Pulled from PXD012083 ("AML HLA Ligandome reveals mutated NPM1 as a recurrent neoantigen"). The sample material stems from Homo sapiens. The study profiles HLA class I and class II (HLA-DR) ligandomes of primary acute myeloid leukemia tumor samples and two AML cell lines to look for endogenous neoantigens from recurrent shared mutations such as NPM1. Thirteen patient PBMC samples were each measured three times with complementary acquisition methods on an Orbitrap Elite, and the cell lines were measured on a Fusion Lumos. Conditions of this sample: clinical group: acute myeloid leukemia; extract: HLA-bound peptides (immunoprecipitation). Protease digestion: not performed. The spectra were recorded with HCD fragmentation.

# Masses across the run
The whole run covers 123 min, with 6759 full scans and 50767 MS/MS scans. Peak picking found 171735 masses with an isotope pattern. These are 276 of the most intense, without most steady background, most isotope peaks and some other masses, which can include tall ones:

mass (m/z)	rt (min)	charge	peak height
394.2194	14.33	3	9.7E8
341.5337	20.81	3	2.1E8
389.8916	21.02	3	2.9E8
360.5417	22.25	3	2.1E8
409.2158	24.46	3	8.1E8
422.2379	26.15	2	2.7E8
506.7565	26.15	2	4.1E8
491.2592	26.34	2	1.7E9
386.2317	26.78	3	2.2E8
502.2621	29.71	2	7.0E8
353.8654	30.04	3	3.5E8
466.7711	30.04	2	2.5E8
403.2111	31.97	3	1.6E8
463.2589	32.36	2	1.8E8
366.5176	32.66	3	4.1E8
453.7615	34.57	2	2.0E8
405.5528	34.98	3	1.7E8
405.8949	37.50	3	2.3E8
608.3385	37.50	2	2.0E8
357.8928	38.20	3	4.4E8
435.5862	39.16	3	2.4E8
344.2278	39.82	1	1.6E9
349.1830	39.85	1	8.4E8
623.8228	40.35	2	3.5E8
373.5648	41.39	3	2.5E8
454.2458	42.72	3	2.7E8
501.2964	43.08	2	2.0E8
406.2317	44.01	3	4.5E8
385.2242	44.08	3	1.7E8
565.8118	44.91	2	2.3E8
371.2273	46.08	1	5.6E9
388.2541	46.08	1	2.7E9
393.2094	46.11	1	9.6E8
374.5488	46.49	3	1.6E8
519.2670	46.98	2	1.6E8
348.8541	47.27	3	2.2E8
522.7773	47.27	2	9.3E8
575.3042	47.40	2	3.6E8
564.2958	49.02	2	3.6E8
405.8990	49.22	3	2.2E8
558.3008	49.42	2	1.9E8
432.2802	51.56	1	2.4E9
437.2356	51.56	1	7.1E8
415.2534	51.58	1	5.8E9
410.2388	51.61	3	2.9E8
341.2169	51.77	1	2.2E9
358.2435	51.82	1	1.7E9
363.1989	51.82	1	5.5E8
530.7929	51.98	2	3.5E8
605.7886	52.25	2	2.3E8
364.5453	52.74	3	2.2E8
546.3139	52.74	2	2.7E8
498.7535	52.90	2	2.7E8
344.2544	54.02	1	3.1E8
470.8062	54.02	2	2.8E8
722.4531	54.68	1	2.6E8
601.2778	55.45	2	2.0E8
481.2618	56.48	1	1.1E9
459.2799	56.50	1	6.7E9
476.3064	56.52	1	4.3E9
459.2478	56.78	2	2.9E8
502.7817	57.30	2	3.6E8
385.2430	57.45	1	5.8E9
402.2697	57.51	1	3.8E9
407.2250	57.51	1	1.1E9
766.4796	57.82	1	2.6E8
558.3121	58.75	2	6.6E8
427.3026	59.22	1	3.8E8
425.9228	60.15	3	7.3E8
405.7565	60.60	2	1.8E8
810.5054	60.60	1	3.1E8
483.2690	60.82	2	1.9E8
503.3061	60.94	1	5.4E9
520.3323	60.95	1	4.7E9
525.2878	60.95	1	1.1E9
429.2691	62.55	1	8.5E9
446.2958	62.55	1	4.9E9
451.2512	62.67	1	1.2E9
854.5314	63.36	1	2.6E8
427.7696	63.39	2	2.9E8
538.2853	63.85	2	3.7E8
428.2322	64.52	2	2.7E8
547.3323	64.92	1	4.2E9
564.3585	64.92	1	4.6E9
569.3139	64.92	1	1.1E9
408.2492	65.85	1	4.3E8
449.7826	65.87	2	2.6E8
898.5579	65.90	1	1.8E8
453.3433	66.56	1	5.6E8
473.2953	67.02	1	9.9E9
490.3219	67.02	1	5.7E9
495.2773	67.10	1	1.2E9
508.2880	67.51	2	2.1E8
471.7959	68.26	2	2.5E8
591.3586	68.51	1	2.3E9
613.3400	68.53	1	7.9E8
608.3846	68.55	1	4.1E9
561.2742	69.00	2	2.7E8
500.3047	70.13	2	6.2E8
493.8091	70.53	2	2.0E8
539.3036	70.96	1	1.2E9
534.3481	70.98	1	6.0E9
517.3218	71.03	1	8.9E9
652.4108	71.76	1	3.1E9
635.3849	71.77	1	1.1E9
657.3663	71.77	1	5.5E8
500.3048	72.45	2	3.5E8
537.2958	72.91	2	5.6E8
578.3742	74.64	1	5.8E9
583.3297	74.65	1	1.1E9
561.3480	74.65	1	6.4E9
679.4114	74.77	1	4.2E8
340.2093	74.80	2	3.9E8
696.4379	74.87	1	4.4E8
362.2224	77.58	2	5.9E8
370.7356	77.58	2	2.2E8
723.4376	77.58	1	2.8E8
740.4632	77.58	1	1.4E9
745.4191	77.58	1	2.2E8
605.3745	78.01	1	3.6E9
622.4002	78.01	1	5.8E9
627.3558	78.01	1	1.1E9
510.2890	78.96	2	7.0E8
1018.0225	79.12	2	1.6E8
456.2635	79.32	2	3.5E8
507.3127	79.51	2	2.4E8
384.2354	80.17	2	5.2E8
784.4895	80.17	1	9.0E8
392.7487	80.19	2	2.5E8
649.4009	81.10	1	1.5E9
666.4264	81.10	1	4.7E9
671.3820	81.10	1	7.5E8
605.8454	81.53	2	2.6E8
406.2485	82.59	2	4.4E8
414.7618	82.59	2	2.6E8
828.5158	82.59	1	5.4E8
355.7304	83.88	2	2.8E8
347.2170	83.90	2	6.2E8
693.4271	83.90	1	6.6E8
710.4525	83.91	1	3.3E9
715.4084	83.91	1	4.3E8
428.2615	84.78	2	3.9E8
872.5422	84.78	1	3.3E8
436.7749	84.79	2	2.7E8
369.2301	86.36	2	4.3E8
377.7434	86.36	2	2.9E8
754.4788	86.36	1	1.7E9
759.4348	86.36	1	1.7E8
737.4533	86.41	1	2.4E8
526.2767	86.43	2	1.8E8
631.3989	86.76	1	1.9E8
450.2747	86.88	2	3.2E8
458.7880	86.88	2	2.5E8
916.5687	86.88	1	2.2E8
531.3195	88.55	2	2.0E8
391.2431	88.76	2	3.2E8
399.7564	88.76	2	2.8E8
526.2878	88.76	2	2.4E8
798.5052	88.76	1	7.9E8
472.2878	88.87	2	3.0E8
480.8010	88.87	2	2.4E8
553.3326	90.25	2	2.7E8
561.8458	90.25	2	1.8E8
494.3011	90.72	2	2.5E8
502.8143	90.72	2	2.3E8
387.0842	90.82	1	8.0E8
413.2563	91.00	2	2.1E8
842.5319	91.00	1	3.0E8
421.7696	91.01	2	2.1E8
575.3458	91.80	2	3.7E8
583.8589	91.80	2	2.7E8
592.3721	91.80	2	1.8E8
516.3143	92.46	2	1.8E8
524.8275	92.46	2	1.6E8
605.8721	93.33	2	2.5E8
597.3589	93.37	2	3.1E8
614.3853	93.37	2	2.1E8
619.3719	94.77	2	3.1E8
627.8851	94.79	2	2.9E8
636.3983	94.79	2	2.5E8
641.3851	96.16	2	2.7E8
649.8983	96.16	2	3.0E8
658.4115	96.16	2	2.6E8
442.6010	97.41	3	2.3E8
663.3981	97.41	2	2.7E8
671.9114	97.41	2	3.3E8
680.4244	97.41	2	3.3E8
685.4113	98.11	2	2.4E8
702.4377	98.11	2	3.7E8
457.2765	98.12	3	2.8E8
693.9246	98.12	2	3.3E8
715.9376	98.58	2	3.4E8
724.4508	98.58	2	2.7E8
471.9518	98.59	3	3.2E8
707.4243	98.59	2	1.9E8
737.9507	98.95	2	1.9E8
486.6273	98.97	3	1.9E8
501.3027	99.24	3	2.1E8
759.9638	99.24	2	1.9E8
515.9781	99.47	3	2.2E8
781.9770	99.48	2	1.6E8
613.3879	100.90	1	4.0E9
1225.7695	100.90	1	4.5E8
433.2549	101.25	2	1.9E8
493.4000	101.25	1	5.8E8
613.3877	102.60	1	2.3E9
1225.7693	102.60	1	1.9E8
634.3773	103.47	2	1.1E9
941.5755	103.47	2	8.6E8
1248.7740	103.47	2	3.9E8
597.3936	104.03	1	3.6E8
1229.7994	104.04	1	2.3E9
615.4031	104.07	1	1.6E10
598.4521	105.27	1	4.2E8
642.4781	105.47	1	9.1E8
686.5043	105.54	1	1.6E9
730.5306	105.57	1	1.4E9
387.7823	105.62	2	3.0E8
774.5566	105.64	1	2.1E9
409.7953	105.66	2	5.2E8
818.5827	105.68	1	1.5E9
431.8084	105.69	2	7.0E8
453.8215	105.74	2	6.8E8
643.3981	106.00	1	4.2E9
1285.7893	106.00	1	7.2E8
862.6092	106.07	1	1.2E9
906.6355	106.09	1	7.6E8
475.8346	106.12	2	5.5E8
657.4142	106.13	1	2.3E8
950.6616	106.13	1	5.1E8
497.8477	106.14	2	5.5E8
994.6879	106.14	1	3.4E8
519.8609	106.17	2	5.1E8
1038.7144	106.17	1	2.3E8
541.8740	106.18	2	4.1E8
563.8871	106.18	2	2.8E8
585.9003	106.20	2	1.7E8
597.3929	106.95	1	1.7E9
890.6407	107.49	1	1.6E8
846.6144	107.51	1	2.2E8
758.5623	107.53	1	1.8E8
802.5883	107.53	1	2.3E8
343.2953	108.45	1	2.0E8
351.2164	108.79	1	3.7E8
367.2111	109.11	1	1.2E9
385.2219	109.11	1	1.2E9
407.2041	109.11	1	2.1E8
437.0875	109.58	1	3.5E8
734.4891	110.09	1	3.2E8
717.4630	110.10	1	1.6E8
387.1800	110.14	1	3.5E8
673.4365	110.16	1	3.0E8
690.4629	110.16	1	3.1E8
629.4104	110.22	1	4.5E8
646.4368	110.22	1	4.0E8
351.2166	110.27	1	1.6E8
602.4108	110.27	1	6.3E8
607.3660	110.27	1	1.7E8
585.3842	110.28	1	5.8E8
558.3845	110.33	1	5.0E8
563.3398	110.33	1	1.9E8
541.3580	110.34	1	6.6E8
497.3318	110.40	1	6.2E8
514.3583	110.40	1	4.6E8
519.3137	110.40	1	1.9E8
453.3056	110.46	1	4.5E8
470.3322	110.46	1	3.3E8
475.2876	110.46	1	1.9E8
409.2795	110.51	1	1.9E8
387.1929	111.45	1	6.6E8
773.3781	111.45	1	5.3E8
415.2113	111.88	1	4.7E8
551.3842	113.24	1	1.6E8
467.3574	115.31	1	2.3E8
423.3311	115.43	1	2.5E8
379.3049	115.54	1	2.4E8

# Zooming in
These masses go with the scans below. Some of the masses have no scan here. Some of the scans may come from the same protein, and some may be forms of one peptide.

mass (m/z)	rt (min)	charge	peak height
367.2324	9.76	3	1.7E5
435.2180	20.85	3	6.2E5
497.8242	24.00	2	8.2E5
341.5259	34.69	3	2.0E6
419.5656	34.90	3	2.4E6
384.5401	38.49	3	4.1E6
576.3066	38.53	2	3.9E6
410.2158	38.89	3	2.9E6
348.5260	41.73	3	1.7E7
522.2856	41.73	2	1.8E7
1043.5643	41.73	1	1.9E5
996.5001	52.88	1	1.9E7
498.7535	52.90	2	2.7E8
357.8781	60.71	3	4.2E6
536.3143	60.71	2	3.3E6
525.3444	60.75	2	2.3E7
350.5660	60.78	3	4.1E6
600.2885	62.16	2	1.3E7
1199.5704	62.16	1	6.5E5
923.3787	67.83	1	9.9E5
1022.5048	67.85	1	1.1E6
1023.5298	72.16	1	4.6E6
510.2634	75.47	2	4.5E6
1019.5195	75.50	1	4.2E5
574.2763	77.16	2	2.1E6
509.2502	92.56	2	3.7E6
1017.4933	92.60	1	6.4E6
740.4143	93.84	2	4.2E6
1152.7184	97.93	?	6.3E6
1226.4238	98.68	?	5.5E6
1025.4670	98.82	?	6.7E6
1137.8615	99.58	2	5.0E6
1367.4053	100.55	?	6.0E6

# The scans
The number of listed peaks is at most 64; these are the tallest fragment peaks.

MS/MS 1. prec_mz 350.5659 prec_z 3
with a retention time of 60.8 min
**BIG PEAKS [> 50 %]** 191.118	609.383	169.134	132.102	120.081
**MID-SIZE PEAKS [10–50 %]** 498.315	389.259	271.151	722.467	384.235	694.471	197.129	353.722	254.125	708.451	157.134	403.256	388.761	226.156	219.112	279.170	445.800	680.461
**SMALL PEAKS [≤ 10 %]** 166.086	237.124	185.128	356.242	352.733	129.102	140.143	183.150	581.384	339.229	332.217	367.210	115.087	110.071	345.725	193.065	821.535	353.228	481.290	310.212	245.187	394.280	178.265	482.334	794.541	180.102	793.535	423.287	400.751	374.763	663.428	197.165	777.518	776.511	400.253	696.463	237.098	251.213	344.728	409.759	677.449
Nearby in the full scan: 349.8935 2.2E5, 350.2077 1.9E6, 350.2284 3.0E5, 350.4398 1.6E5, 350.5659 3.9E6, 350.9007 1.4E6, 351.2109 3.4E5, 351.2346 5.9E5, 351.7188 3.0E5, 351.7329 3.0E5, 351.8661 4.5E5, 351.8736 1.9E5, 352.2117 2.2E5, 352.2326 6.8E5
Assigned peaks:
ion	m/z
y1 +L	132.102
y2 +L	245.187
b2 +NR	271.151
b3 +L	384.235
b4 +P	481.290
b5 +K	609.383
b6 2+ +P	353.722
b7 2+ +V	403.256
b2-NH3	254.125
b3-NH3	367.210
a3	356.242
a5	581.384
internal-PVL	310.212
Peptide call: NRLPKPVLL [99%]
From: MMS19 nucleotide excision repair protein homolog (MMS19, Q96T76)

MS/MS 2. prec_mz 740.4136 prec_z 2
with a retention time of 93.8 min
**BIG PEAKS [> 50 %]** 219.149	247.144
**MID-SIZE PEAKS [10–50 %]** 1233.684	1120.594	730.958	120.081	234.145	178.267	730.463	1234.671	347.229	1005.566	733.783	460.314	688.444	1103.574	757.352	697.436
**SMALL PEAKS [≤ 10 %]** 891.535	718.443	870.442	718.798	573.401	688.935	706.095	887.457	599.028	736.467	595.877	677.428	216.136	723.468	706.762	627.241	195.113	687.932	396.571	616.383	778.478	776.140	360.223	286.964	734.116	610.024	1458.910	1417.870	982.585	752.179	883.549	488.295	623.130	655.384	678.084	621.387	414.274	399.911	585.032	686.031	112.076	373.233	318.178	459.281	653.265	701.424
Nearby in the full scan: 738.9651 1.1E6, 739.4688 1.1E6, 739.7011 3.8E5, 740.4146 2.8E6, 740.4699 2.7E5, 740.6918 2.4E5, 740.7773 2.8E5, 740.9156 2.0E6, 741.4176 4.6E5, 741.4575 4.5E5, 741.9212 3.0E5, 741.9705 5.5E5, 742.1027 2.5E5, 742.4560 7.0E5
Assigned peaks:
ion	m/z
y2 +SK	234.145
y3 +I	347.229
y4 +L	460.314
y5 +I	573.401
y8 +NGF	891.535
y9 +N	1005.566
y10 +D	1120.594
y11 +I	1233.684
b2 +FV	247.144
b3 +I	360.223
y2-H2O	216.136
y10-NH3	1103.574
a2	219.149
internal-GFI	318.178
F immonium	120.081
Peptide call: FVIDNNGFILISK [99%]
From: Voltage-dependent calcium channel subunit alpha-2/delta-4 (CACNA2D4, Q7Z3S7)

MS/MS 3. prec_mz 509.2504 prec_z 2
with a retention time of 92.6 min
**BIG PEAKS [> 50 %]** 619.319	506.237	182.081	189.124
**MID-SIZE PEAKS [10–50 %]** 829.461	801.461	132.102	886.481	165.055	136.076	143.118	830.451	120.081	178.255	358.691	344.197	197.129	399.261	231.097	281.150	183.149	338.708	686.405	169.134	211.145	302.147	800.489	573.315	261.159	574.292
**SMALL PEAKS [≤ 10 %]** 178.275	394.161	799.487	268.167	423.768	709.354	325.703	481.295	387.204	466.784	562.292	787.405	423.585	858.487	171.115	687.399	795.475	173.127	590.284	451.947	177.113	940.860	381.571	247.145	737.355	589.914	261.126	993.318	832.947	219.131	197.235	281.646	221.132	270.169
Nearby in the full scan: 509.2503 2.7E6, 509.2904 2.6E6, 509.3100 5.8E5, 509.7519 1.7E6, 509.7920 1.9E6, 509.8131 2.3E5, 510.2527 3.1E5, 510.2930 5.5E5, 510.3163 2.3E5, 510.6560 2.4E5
Assigned peaks:
ion	m/z
y1 +Y	182.081
y2 +V	281.150
y6	787.405
b2 +TE	231.097
b3 +Y	394.161
b5 +PV	590.284
b6 +F	737.355
a5	562.292
a6	709.354
F immonium	120.081
Y immonium	136.076
Peptide call: TEYPVFVY [98%]
From: Voltage-dependent calcium channel subunit alpha-2/delta-4 (CACNA2D4, Q7Z3S7)

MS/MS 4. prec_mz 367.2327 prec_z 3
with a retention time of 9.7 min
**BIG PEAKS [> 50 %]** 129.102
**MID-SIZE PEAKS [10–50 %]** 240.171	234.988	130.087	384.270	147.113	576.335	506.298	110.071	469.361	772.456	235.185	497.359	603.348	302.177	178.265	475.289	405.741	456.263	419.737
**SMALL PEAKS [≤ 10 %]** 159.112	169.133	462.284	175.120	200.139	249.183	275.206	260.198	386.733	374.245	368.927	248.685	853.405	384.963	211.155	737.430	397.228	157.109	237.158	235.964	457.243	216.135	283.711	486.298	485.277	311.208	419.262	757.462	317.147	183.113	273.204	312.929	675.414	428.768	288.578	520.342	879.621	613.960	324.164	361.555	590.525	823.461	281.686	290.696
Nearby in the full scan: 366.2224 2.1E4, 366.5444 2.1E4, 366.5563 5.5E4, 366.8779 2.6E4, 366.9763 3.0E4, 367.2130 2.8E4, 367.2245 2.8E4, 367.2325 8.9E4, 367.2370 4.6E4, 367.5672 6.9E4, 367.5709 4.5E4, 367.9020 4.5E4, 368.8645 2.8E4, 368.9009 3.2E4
Assigned peaks:
ion	m/z
y1 +K	147.113
y2 +L	260.198
y3 +N	374.245
y4 +T	475.289
y5 +T	576.335
y6 +V	675.414
y7 +P	772.456
y7 2+	386.733
y9 2+ +AK	486.298
b2 +KA	200.139
y1-H2O	129.102
y1-NH3	130.087
b2-NH3	183.113
b3-NH3	311.208
b8-NH3	823.461
prec-NH3 3+	361.555
internal-TTN	317.147
Peptide call: KAKPVTTNLK [99%]
From: Ribosomal biogenesis factor (RBIS, Q8N0T1)
Likely co-fragmented peptide: RVKLPSGSKK, 3+, precursor 367.24. Ions: y2 275.206, b3 384.270, y4 419.262, b4 497.359, y5 506.298, y6 603.348

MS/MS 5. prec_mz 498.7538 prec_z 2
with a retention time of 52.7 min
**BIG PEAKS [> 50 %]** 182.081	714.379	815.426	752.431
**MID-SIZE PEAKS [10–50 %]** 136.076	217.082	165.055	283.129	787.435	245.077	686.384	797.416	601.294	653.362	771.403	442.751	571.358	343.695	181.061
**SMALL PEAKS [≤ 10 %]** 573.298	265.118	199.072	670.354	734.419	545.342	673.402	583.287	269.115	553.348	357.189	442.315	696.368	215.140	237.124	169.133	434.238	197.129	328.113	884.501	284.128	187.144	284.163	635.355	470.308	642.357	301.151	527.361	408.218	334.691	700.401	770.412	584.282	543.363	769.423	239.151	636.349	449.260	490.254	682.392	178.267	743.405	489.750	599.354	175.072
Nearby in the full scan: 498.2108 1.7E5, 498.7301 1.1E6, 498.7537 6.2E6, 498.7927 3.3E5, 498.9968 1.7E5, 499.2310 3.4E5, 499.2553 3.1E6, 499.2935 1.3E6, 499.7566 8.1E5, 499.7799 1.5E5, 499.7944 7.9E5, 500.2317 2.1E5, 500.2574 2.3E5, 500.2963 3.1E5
Assigned peaks:
ion	m/z
y1 +Y	182.081
y2 +T	283.129
y5 +RTL	653.362
y6 +V	752.431
b2 +DE	245.077
b5 +VRT	601.294
b5 2+	301.151
b6 +L	714.379
b7 +T	815.426
b7 2+	408.218
y2-H2O	265.118
y5-H2O	635.355
y6-H2O	734.419
b5-H2O	583.287
b6-H2O	696.368
b7-H2O	797.416
a2	217.082
a5	573.298
a6	686.384
a7	787.435
prec-H2O 2+	489.750
internal-TL-CO	187.144
internal-TL-H2O	197.129
internal-TL	215.140
internal-VRTL	470.308
Y immonium	136.076
prec-H2O 2+ isotope	490.254
Peptide call: DEVRTLTY [99%]
From: Protein arginine N-methyltransferase 1 (PRMT1, Q99873) (or a close relative)

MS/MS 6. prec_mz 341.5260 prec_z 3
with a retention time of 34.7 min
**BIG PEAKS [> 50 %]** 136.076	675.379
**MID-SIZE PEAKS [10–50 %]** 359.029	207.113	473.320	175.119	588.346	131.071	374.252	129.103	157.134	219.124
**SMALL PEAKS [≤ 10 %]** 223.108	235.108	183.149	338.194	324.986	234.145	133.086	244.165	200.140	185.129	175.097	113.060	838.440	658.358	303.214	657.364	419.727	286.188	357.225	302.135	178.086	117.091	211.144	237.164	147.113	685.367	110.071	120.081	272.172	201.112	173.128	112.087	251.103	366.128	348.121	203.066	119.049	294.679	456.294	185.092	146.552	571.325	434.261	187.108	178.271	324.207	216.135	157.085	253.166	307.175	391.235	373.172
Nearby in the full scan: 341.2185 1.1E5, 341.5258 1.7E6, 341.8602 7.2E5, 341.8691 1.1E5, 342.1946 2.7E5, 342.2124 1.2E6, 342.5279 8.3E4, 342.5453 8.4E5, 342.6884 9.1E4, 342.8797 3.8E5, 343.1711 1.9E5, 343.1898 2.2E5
Assigned peaks:
ion	m/z
y1 +R	175.119
y2 +K	303.214
y3 +A	374.252
y4 +V	473.320
y4 2+	237.164
y5 +D	588.346
y5 2+	294.679
y6 +S	675.379
y6 2+	338.194
y7 +Y	838.440
y7 2+	419.727
b2 +IA	185.129
y2-NH3	286.188
y3-NH3	357.225
y4-NH3	456.294
y5-NH3	571.325
y6-H2O	657.364
y6-NH3	658.358
a2	157.134
internal-AK	200.140
internal-SD	203.066
internal-AY-CO	207.113
internal-YS-CO	223.108
internal-AY	235.108
internal-YS	251.103
internal-SDV	302.135
internal-YSD-H2O	348.121
internal-YSD	366.128
internal-SDVA	373.172
R-NH3 immonium	112.087
Y immonium	136.076
Peptide call: IAYSDVAKR [99%]
From: Chloride intracellular channel protein 4 (CLIC4, Q9Y696)

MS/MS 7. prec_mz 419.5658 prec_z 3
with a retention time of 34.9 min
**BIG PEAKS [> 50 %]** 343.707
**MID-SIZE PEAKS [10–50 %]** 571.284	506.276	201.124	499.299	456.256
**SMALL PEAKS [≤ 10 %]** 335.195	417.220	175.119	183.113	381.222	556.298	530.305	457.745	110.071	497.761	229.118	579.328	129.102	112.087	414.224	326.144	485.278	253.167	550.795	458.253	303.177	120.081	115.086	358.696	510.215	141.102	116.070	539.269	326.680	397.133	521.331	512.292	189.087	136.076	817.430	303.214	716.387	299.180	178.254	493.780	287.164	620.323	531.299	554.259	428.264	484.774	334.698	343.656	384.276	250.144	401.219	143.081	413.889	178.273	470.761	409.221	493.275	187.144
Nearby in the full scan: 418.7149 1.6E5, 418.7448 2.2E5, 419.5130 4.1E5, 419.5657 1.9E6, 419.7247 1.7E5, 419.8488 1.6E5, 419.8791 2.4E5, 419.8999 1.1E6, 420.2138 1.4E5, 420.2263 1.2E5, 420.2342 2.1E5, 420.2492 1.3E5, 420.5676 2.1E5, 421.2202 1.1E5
Assigned peaks:
ion	m/z
y1 +R	175.119
y2 +Q	303.177
y3 +N	417.220
y4 2+ +R	287.164
y5 2+ +I	343.707
y6 2+ +D	401.219
y9 3+ +IAR	381.222
b2 +DI	229.118
b4 +AR	456.256
b5 +D	571.284
y4-NH3	556.298
y5-NH3 2+	335.195
y7-NH3 2+	470.761
y8-NH3 2+	506.276
b5-NH3	554.259
a2	201.124
a4	428.264
prec-NH3 3+	413.889
internal-IRNQ	512.292
R-NH3 immonium	112.087
Peptide call: DIARDIRNQR [99%]
From: Ras GTPase-activating-like protein IQGAP1 (IQGAP1, P46940)

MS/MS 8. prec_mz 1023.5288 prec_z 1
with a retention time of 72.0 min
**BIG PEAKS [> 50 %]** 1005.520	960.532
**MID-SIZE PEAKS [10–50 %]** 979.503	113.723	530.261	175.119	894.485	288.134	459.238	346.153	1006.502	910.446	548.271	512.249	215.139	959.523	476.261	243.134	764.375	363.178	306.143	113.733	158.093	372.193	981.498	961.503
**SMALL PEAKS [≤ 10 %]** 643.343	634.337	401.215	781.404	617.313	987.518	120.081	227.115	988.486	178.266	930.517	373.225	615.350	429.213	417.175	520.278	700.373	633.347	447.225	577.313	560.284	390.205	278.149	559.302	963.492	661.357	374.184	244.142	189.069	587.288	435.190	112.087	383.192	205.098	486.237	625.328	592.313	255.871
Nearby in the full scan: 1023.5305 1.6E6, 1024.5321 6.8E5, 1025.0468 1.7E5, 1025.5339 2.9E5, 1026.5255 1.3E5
Assigned peaks:
ion	m/z
y1 +R	175.119
y3 +GM	363.178
y4 +I	476.261
y5 +T	577.313
y6 +G	634.337
y7 +F	781.404
y8 +I	894.485
b2 +EI	243.134
b3 +F	390.205
b4 +G	447.225
b5 +T	548.271
b6 +I	661.357
y4-NH3	459.238
y5-H2O	559.302
y5-NH3	560.284
y6-NH3	617.313
y7-NH3	764.375
b4-H2O	429.213
b5-H2O	530.261
b6-H2O	643.343
b7-H2O	700.373
a2	215.139
a5	520.278
prec-H2O	1005.520
prec-NH3	1006.502
internal-GM	189.069
internal-FG	205.098
internal-FGT-H2O	288.134
internal-FGT	306.143
R-NH3 immonium	112.087
F immonium	120.081
Peptide call: EIFGTIGMR [99%]
From: Protein arginine N-methyltransferase 1 (PRMT1, Q99873)

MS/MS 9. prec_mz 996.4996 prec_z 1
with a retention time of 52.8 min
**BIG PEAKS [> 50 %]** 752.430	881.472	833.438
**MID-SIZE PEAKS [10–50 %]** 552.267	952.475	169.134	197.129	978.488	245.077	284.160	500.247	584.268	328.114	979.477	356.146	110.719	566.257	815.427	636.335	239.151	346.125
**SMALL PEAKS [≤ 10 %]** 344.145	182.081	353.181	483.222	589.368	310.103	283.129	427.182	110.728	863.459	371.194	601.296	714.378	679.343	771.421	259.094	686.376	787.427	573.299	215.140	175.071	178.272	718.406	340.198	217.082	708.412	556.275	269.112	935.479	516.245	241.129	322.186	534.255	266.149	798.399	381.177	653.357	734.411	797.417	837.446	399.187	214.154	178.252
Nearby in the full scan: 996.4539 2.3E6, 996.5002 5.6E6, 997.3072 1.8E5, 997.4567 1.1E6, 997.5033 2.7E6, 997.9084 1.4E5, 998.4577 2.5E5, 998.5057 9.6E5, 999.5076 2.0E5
The same neutral mass as scan 5, at another charge and at about the same time. Recurring here: that scan's b2, b5, b6, b7, y1, y2, y5 and y6.
Assigned peaks:
ion	m/z
y1 +Y	182.081
y2 +T	283.129
y5 +RTL	653.357
y6 +V	752.430
y7 +E	881.472
b2 +DE	245.077
b3 +V	344.145
b4 +R	500.247
b5 +T	601.296
b6 +L	714.378
b7 +T	815.427
y5-NH3	636.335
y7-H2O	863.459
b4-NH3	483.222
b5-NH3	584.268
b7-H2O	797.417
b7-NH3	798.399
a2	217.082
a5	573.299
a7	787.427
prec-H2O	978.488
prec-NH3	979.477
internal-TL-H2O	197.129
internal-TL	215.140
Peptide call: DEVRTLTY [99%]
From: Protein arginine N-methyltransferase 1 (PRMT1, Q99873) (or a close relative)

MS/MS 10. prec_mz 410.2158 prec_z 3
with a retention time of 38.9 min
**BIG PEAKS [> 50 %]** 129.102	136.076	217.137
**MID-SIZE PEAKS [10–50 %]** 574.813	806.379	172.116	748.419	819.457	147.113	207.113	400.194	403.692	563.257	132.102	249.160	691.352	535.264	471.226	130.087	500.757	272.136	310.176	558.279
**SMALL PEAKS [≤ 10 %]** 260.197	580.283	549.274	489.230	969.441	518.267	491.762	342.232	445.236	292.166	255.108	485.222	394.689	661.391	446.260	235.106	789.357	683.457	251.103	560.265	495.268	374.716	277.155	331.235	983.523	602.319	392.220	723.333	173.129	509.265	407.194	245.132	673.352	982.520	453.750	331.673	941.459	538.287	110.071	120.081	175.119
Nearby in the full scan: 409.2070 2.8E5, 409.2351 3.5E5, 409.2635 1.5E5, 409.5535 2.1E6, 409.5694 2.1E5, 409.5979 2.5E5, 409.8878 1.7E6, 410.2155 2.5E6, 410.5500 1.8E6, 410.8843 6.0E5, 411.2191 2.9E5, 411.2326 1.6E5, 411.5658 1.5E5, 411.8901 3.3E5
Assigned peaks:
ion	m/z
y1 +I	132.102
y2 +K	260.197
y4 +DY	538.287
y6 3+ +YK	277.155
b2 +DR	272.136
b3 +Q	400.194
b4 +Y	563.257
b5 +K	691.352
b6 +D	806.379
b6 2+	403.692
b7 +Y	969.441
b7 2+	485.222
b8 2+ +K	549.274
b2-NH3	255.108
b6-NH3	789.357
b6-H2O 2+	394.689
a4	535.264
internal-YKD	407.194
Y immonium	136.076
Peptide call: DRQYKDYKI [99%]
From: Protein arginine N-methyltransferase 1 (PRMT1, Q99873)
Likely co-fragmented peptide: MIYASSKDAIK, 3+, precursor 409.55. Ions: y1 147.113, b2 245.132, y3 331.235, y4 446.260, y6 661.391, y7 748.419, y8 819.457, y9 982.520

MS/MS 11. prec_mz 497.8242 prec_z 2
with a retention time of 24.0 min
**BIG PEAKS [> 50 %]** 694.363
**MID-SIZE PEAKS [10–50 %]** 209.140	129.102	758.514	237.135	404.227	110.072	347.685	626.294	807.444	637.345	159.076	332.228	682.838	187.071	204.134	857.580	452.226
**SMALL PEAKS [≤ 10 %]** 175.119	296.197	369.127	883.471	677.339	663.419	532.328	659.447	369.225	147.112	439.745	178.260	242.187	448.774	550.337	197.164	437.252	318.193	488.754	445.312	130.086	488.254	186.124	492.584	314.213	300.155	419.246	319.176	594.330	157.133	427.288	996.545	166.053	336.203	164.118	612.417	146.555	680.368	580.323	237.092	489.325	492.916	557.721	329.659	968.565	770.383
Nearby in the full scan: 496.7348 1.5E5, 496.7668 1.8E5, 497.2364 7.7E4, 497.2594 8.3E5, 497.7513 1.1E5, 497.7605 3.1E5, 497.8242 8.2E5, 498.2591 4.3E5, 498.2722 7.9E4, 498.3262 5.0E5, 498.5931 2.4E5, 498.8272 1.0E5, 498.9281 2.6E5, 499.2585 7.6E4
Assigned peaks:
ion	m/z
y1 +K	147.112
y2 +G	204.134
y3 +K	332.228
y4 +I	445.312
y6 +TI	659.447
y7 +V	758.514
y8 +V	857.580
b2 +HV	237.135
b3 +V	336.203
b4 +T	437.252
b5 +I	550.337
b6 +I	663.419
y1-H2O	129.102
y1-NH3	130.086
y2-H2O	186.124
b3-H2O	318.193
b4-H2O	419.246
b5-H2O	532.328
a2	209.140
H immonium	110.072
Peptide call: HVVTIIKGK [99%]
From: Protein arginine N-methyltransferase 1 (PRMT1, Q99873)

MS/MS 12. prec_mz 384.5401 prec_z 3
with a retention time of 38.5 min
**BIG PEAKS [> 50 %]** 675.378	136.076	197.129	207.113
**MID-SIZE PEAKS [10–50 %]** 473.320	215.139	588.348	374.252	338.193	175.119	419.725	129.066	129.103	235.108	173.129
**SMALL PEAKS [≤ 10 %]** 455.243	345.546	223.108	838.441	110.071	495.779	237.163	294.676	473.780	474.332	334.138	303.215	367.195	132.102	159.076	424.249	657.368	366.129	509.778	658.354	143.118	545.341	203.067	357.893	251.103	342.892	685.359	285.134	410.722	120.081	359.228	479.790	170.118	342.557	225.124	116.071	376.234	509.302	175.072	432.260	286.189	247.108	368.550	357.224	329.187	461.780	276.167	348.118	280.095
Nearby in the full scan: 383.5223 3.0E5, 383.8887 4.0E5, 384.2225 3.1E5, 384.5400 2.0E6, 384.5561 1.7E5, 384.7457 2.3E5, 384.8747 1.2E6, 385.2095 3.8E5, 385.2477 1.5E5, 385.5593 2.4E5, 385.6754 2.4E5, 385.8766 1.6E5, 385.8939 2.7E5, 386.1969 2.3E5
Against scan 6, the neutral mass is about 129.04 Da heavier. The peaks in common include that scan's y4, y4 2+, y5, y5 2+, y6, y6 2+, y7 and y7 2+.
Assigned peaks:
ion	m/z
y1 +R	175.119
y2 +K	303.215
y3 +A	374.252
y4 +V	473.320
y4 2+	237.163
y5 +D	588.348
y5 2+	294.676
y6 +S	675.378
y6 2+	338.193
y7 +Y	838.441
y7 2+	419.725
y8 2+ +A	455.243
y2-NH3	286.189
y3-NH3	357.224
y6-H2O	657.368
y6-NH3	658.354
y6-H2O 2+	329.187
y7-H2O 2+	410.722
b2-H2O	225.124
a2	215.139
internal-SD-CO	175.072
internal-SD	203.067
internal-AY-CO	207.113
internal-YS-CO	223.108
internal-AY	235.108
internal-YS	251.103
internal-YSD-H2O	348.118
internal-YSD	366.129
Y immonium	136.076
Peptide call: EIAYSDVAKR [99%]
From: Chloride intracellular channel protein 4 (CLIC4, Q9Y696)

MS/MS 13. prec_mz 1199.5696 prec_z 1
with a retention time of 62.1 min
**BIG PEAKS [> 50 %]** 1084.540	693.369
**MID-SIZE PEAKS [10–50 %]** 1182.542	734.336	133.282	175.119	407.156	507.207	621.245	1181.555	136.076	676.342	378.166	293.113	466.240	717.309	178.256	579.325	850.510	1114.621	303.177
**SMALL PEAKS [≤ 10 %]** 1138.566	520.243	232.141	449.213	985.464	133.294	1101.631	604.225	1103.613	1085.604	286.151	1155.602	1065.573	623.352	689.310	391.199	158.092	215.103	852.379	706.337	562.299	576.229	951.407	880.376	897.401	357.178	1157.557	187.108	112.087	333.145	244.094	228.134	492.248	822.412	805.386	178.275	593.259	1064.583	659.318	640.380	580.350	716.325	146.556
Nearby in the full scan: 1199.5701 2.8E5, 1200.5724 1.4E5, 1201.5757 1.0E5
Assigned peaks:
ion	m/z
y1 +R	175.119
y2 +G	232.141
y3 +A	303.177
y4 +Y	466.240
y5 +L	579.325
y6 +N	693.369
y7 +E	822.412
y9 +VY	1084.540
b2 +DV	215.103
b3 +Y	378.166
b4 +E	507.207
b5 +N	621.245
b6 +L	734.336
b7 +Y	897.401
y5-NH3	562.299
y6-NH3	676.342
y7-NH3	805.386
b5-NH3	604.225
b6-H2O	716.325
b6-NH3	717.309
b7-NH3	880.376
b8-NH3	951.407
a2	187.108
a5	593.259
a6	706.337
prec-H2O	1181.555
prec-NH3	1182.542
internal-NL	228.134
internal-EN	244.094
internal-YE	293.113
internal-ENL	357.178
internal-NLY	391.199
internal-YEN	407.156
internal-YENL	520.243
R-NH3 immonium	112.087
Y immonium	136.076
Peptide call: DVYENLYAGR [99%]
From: MAP kinase-activated protein kinase 2 (MAPKAPK2, P49137)

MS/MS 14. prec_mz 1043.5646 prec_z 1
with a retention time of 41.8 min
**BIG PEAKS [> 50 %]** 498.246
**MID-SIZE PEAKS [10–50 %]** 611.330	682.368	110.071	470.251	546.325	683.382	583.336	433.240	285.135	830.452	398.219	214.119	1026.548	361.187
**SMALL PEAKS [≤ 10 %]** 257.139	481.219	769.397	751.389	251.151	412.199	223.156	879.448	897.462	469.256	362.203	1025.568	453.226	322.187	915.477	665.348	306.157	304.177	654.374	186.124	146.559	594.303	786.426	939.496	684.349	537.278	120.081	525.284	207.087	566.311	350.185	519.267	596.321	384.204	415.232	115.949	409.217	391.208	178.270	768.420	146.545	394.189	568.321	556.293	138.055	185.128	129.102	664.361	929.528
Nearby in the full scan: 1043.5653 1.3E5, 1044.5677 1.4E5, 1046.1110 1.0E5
Assigned peaks:
ion	m/z
y3 +SQK	362.203
y4 +A	433.240
y5 +I	546.325
y6 +H	683.382
y7 +F	830.452
y8 +V	929.528
b2 +NV	214.119
b3 +F	361.187
b4 +H	498.246
b5 +I	611.330
b6 +A	682.368
b7 +S	769.397
b8 +Q	897.462
y1-H2O	129.102
y4-H2O	415.232
b4-NH3	481.219
b5-NH3	594.303
b6-H2O	664.361
b7-H2O	751.389
b8-H2O	879.448
a2	186.124
a4	470.251
a5	583.336
a6	654.374
internal-IA	185.128
internal-HI-CO	223.156
internal-HI	251.151
internal-FH-CO	257.139
internal-FH	285.135
internal-HIA	322.187
internal-VFH	384.204
internal-FHI	398.219
internal-HIAS	409.217
internal-FHIA	469.256
H immonium	110.071
F immonium	120.081
Peptide call: NVFHIASQK [99%]
From: Ribosomal biogenesis factor (RBIS, Q8N0T1)

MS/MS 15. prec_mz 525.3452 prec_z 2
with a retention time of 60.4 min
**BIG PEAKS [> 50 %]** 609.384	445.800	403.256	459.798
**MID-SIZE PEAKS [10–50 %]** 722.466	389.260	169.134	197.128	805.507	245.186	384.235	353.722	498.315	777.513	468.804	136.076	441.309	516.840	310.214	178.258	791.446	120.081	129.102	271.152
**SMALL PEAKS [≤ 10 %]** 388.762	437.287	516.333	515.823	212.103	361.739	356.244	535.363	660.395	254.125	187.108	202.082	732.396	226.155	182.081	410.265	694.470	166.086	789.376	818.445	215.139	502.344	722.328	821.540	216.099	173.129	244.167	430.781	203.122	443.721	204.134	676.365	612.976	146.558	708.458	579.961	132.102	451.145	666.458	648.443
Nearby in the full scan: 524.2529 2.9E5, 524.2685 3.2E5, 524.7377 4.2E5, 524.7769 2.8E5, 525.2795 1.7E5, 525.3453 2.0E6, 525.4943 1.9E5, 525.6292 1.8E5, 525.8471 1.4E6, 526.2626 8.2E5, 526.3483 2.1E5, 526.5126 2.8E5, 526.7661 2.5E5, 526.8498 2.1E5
Same neutral mass as scan 1, at another charge and at about the same time. Shared peaks include that scan's b2, b3, b5, b6 2+, b7 2+, y1 and y2.
Assigned peaks:
ion	m/z
y1 +L	132.102
y2 +L	245.186
y4 +PV	441.309
y6 +PK	666.458
b2 +NR	271.152
b3 +L	384.235
b5 +PK	609.384
b6 2+ +P	353.722
b7 +V	805.507
b7 2+	403.256
b8 2+ +L	459.798
b2-NH3	254.125
a3	356.244
a7	777.513
internal-PV-CO	169.134
internal-PV	197.128
internal-PK	226.155
internal-PVL	310.214
internal-PKPVL	535.363
Peptide call: NRLPKPVLL [98%]
From: MMS19 nucleotide excision repair protein homolog (MMS19, Q96T76)

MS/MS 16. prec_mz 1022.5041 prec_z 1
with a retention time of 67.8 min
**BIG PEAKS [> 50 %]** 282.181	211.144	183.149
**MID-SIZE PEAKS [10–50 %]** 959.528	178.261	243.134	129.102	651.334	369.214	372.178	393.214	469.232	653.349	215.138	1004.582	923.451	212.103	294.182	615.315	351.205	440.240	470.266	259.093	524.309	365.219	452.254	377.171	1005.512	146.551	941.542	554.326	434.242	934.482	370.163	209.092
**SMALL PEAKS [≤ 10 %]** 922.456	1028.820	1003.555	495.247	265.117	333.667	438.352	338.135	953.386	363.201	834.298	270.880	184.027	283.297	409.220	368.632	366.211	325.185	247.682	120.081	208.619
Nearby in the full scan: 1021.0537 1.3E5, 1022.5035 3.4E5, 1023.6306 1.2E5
Assigned peaks:
ion	m/z
y3 +STY	370.163
y6 +PLA	651.334
b2 +LE	243.134
b3 +E	372.178
b4 +P	469.232
b6 +LA	653.349
y2-H2O	265.117
a2	215.138
Peptide call: LEEPLASTY [98%]
From: Ras GTPase-activating-like protein IQGAP1 (IQGAP1, P46940)

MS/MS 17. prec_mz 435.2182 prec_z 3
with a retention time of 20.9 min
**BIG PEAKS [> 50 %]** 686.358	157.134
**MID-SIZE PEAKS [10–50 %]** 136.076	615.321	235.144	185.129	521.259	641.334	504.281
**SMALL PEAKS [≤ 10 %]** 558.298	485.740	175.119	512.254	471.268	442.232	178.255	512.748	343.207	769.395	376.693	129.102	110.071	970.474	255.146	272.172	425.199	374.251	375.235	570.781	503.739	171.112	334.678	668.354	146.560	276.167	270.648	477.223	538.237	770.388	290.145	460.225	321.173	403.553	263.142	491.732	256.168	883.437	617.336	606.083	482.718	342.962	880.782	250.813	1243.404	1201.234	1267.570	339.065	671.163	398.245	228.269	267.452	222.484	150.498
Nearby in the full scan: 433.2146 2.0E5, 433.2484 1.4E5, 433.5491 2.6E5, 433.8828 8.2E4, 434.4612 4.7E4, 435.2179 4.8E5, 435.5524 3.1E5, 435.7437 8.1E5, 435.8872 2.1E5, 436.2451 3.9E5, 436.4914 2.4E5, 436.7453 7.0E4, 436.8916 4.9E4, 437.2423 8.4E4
Assigned peaks:
ion	m/z
y1 +R	175.119
y2 +T	276.167
y3 +V	375.235
y4 +E	504.281
y5 +H	641.334
y5 2+	321.173
y6 +Q	769.395
y7 +N	883.437
y8 +S	970.474
y8 2+	485.740
y9 2+ +A	521.259
b2 +YV	263.142
y6-NH3 2+	376.693
y8-NH3 2+	477.223
y9-H2O 2+	512.254
y9-NH3 2+	512.748
a2	235.144
H immonium	110.071
Y immonium	136.076
Peptide call: YVASNQHEVTR [99%]
From: RE1-silencing transcription factor (REST, Q13127)

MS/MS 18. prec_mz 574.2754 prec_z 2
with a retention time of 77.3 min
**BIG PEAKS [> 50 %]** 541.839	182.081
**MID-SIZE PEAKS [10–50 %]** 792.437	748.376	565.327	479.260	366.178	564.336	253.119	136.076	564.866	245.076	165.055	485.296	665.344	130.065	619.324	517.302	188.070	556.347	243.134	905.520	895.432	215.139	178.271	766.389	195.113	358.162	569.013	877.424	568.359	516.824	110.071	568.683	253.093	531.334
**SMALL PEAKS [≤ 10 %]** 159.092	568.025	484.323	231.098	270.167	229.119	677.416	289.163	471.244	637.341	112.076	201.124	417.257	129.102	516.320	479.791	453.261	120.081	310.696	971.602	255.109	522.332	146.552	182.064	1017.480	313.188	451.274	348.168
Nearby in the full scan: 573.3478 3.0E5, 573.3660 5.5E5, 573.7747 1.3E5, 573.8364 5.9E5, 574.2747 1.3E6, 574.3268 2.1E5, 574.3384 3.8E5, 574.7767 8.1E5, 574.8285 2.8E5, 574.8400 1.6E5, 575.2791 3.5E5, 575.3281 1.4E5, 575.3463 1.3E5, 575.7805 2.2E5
Assigned peaks:
ion	m/z
y1 +Y	182.081
y2 +A	253.119
b2 +HD	253.093
b3 +I	366.178
b4 +I	479.260
b5 +W	665.344
b6 +T	766.389
b7 +E	895.432
b3-H2O	348.168
b6-H2O	748.376
b7-H2O	877.424
H immonium	110.071
Y immonium	136.076
W immonium	159.092
Peptide call: HDIIWTEAY [99%]
From: Voltage-dependent calcium channel subunit alpha-2/delta-4 (CACNA2D4, Q7Z3S7)

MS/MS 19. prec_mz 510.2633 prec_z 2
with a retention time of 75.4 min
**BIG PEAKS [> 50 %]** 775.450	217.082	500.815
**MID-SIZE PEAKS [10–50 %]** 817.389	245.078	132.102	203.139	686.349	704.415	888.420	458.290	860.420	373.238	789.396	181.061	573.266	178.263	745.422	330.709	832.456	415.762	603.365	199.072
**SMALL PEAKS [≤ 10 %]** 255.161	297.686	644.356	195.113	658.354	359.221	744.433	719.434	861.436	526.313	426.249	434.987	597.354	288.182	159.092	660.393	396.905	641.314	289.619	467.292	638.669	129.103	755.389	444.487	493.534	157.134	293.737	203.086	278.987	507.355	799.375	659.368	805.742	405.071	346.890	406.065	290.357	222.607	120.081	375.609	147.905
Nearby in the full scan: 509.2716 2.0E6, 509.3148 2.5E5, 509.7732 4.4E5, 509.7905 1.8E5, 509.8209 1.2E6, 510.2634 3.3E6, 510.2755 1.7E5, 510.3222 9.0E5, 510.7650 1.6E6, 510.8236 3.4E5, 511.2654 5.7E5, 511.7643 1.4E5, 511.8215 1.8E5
Assigned peaks:
ion	m/z
y1 +L	132.102
y2 +A	203.139
y5 +RLM	603.365
y6 +T	704.415
y7 +A	775.450
b2 +DE	245.078
b5 +ATR	573.266
b6 +L	686.349
b7 +M	817.389
b8 +A	888.420
b7-H2O	799.375
a2	217.082
a6	658.354
a7	789.396
internal-MA	203.086
Peptide call: DEATRLMAL [99%]
From: Ribosomal biogenesis factor (RBIS, Q8N0T1)

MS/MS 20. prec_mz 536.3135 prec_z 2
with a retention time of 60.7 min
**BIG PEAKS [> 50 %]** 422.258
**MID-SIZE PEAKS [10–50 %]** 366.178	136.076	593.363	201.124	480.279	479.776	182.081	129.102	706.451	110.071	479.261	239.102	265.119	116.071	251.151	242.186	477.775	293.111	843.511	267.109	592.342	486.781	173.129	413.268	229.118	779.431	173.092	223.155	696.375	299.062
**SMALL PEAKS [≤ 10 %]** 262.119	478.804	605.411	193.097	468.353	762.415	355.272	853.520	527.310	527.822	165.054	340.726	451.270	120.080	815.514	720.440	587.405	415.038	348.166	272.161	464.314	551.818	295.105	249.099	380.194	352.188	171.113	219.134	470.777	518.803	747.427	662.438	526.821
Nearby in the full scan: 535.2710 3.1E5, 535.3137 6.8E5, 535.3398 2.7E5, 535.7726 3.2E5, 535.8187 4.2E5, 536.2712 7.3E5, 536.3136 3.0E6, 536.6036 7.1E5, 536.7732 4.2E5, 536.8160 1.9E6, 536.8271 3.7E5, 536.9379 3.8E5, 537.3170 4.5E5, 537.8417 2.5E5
Assigned peaks:
ion	m/z
y1 +Y	182.081
y2 +G	239.102
y3 +I	352.188
y4 +K	480.279
y5 +L	593.363
y6 +I	706.451
y7 +H	843.511
y7 2+	422.258
y8 2+ +E	486.781
b2 +VE	229.118
b3 +H	366.178
b4 +I	479.261
b5 +L	592.342
b6 +K	720.440
y8-H2O 2+	477.775
b3-H2O	348.166
b7-H2O	815.514
a2	201.124
prec-H2O 2+	527.310
internal-IG	171.113
internal-HI-CO	223.155
internal-LK	242.186
internal-EH-H2O	249.099
internal-HI	251.151
internal-EH	267.109
internal-ILK	355.272
internal-EHI	380.194
internal-ILKI	468.353
H immonium	110.071
Y immonium	136.076
Peptide call: VEHILKIGY [99%]
From: Cytosolic 5'-nucleotidase 3A (NT5C3A, Q9H0P0)

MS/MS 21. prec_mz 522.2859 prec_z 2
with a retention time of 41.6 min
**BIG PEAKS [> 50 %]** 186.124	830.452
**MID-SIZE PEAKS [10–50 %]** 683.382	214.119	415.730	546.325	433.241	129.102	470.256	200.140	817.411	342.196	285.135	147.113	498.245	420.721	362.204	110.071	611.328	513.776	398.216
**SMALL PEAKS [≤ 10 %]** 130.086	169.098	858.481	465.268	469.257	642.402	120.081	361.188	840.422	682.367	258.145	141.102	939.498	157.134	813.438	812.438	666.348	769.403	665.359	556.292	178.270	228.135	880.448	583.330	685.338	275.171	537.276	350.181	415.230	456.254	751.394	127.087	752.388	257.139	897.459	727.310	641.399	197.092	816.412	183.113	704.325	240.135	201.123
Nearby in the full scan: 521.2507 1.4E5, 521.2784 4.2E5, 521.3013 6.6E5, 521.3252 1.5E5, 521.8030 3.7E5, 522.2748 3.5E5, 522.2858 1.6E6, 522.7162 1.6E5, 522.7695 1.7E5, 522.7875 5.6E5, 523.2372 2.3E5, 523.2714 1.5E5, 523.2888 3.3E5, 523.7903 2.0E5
Same neutral mass as scan 14, at another charge and at about the same time. Shared peaks include scan 14's b6, b7, b8, y3, y4, y5, y6 and y7.
Assigned peaks:
ion	m/z
y1 +K	147.113
y2 +Q	275.171
y3 +S	362.204
y4 +A	433.241
y5 +I	546.325
y6 +H	683.382
y6 2+	342.196
y7 +F	830.452
y7 2+	415.730
y8 2+ +V	465.268
b2 +NV	214.119
b3 +F	361.188
b4 +H	498.245
b5 +I	611.328
b6 +A	682.367
b7 +S	769.403
b8 +Q	897.459
y1-H2O	129.102
y1-NH3	130.086
y2-NH3	258.145
y4-H2O	415.230
y7-H2O	812.438
y8-H2O 2+	456.254
b2-NH3	197.092
b7-H2O	751.394
a2	186.124
prec-NH3 2+	513.776
internal-FH-CO	257.139
internal-FH	285.135
internal-FHI	398.216
internal-FHIA	469.257
H immonium	110.071
F immonium	120.081
y7-H2O isotope	813.438
Peptide call: NVFHIASQK [99%]
From: Ribosomal biogenesis factor (RBIS, Q8N0T1)

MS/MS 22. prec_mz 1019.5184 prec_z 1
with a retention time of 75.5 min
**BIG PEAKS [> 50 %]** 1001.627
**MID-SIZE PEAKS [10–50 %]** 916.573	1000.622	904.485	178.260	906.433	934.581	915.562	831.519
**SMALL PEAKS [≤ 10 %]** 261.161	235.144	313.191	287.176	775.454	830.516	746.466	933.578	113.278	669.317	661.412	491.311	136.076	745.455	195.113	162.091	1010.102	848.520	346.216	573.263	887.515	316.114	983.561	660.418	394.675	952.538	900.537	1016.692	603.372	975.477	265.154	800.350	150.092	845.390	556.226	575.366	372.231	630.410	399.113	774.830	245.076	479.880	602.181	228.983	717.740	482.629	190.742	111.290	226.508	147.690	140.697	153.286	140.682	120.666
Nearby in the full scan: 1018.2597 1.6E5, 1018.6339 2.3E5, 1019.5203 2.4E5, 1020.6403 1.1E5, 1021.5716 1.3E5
Same neutral mass as scan 19, at another charge and at about the same time. Shared peaks include that scan's b2, b5, y5 and y7.
Assigned peaks:
ion	m/z
y5	603.372
y7 +AT	775.454
y8 +E	904.485
b2 +DE	245.076
b3 +A	316.114
b5 +TR	573.263
b5-NH3	556.226
b6-NH3	669.317
b7-NH3	800.350
Peptide call: DEATRLMAL [90%]
From: Ribosomal biogenesis factor (RBIS, Q8N0T1)

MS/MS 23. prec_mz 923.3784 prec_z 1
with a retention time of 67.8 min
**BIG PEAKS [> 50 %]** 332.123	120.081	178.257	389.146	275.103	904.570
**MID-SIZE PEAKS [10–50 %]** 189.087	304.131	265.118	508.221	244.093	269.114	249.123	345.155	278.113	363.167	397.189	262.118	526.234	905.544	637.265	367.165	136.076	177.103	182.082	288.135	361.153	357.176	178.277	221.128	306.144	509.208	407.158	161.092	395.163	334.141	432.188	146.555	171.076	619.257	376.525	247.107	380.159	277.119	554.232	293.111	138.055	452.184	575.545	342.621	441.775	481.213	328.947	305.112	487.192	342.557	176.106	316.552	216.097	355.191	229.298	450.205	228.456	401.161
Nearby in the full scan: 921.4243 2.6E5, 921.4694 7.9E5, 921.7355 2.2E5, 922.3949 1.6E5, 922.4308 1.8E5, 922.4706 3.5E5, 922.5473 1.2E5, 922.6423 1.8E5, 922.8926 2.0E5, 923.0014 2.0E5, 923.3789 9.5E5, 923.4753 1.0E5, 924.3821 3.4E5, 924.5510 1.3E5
Assigned peaks:
ion	m/z
y1 +Y	182.082
y2 +S	269.114
b2 +EY	293.111
b4 +GG	407.158
b5 +F	554.232
b4-H2O	389.146
b6-H2O	637.265
a2	265.118
a5	526.234
internal-GGF	262.118
internal-YGG	278.113
internal-GFT-H2O	288.135
internal-GFT	306.144
internal-GGFT	363.167
F immonium	120.081
Y immonium	136.076
Peptide call: EYGGFTSY [90%]
From: Prolyl 3-hydroxylase OGFOD1 (OGFOD1, Q8N543)

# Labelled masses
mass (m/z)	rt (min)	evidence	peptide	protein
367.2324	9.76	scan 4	KAKPVTTNLK	RBIS
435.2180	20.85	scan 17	YVASNQHEVTR	REST
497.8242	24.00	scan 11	HVVTIIKGK	PRMT1
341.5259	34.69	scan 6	IAYSDVAKR	CLIC4
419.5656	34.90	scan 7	DIARDIRNQR	IQGAP1
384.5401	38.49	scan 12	EIAYSDVAKR	CLIC4
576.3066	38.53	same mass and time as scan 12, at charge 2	EIAYSDVAKR	CLIC4
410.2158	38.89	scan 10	DRQYKDYKI	PRMT1
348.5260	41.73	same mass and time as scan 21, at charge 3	NVFHIASQK	RBIS
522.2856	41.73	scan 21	NVFHIASQK	RBIS
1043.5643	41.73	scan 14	NVFHIASQK	RBIS
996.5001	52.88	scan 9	DEVRTLTY	PRMT1 (or a close relative)
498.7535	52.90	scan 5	DEVRTLTY	PRMT1 (or a close relative)
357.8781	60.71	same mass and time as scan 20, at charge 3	VEHILKIGY	NT5C3A
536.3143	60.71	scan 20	VEHILKIGY	NT5C3A
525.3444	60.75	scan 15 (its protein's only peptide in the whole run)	NRLPKPVLL	MMS19 (rests on one peptide)
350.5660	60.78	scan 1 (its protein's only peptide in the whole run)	NRLPKPVLL	MMS19 (rests on one peptide)
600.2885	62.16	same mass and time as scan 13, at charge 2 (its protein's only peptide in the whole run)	DVYENLYAGR	MAPKAPK2 (rests on one peptide)
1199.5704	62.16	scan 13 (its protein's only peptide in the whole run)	DVYENLYAGR	MAPKAPK2 (rests on one peptide)
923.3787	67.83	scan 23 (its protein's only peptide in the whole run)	EYGGFTSY	OGFOD1 (rests on one peptide)
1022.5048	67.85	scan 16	LEEPLASTY	IQGAP1
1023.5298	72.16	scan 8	EIFGTIGMR	PRMT1
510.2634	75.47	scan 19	DEATRLMAL	RBIS
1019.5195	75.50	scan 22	DEATRLMAL	RBIS
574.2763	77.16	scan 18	HDIIWTEAY	CACNA2D4
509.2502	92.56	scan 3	TEYPVFVY	CACNA2D4
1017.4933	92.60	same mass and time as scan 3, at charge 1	TEYPVFVY	CACNA2D4
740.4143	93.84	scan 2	FVIDNNGFILISK	CACNA2D4
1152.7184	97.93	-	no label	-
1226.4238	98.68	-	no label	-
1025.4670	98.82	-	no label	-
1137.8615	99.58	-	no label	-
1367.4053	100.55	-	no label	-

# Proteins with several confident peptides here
- Scans 2, 3 and 18: 3 peptides of Voltage-dependent calcium channel subunit alpha-2/delta-4 (CACNA2D4, Q7Z3S7). These scans cover residues 483-491, 891-903 and 1013-1020 of its 1137 residues.
- Scans 4, 14, 19, 21 and 22: 3 peptides of Ribosomal biogenesis factor (RBIS, Q8N0T1). These scans cover residues 13-21, 28-37 and 91-99 of its 100 residues.
- Scans 5, 8, 9, 10 and 11: 4 peptides of Protein arginine N-methyltransferase 1 (PRMT1, Q99873). These scans cover residues 69-76, 137-145, 205-213 and 330-338 of its 371 residues. 1 of the peptides could also come from a close relative.
- Scans 6 and 12: 2 peptides of Chloride intracellular channel protein 4 (CLIC4, Q9Y696). These scans cover residues 241-250 of its 253 residues.
- Scans 7 and 16: 2 peptides of Ras GTPase-activating-like protein IQGAP1 (IQGAP1, P46940). These scans cover residues 250-258 and 1484-1493 of its 1657 residues.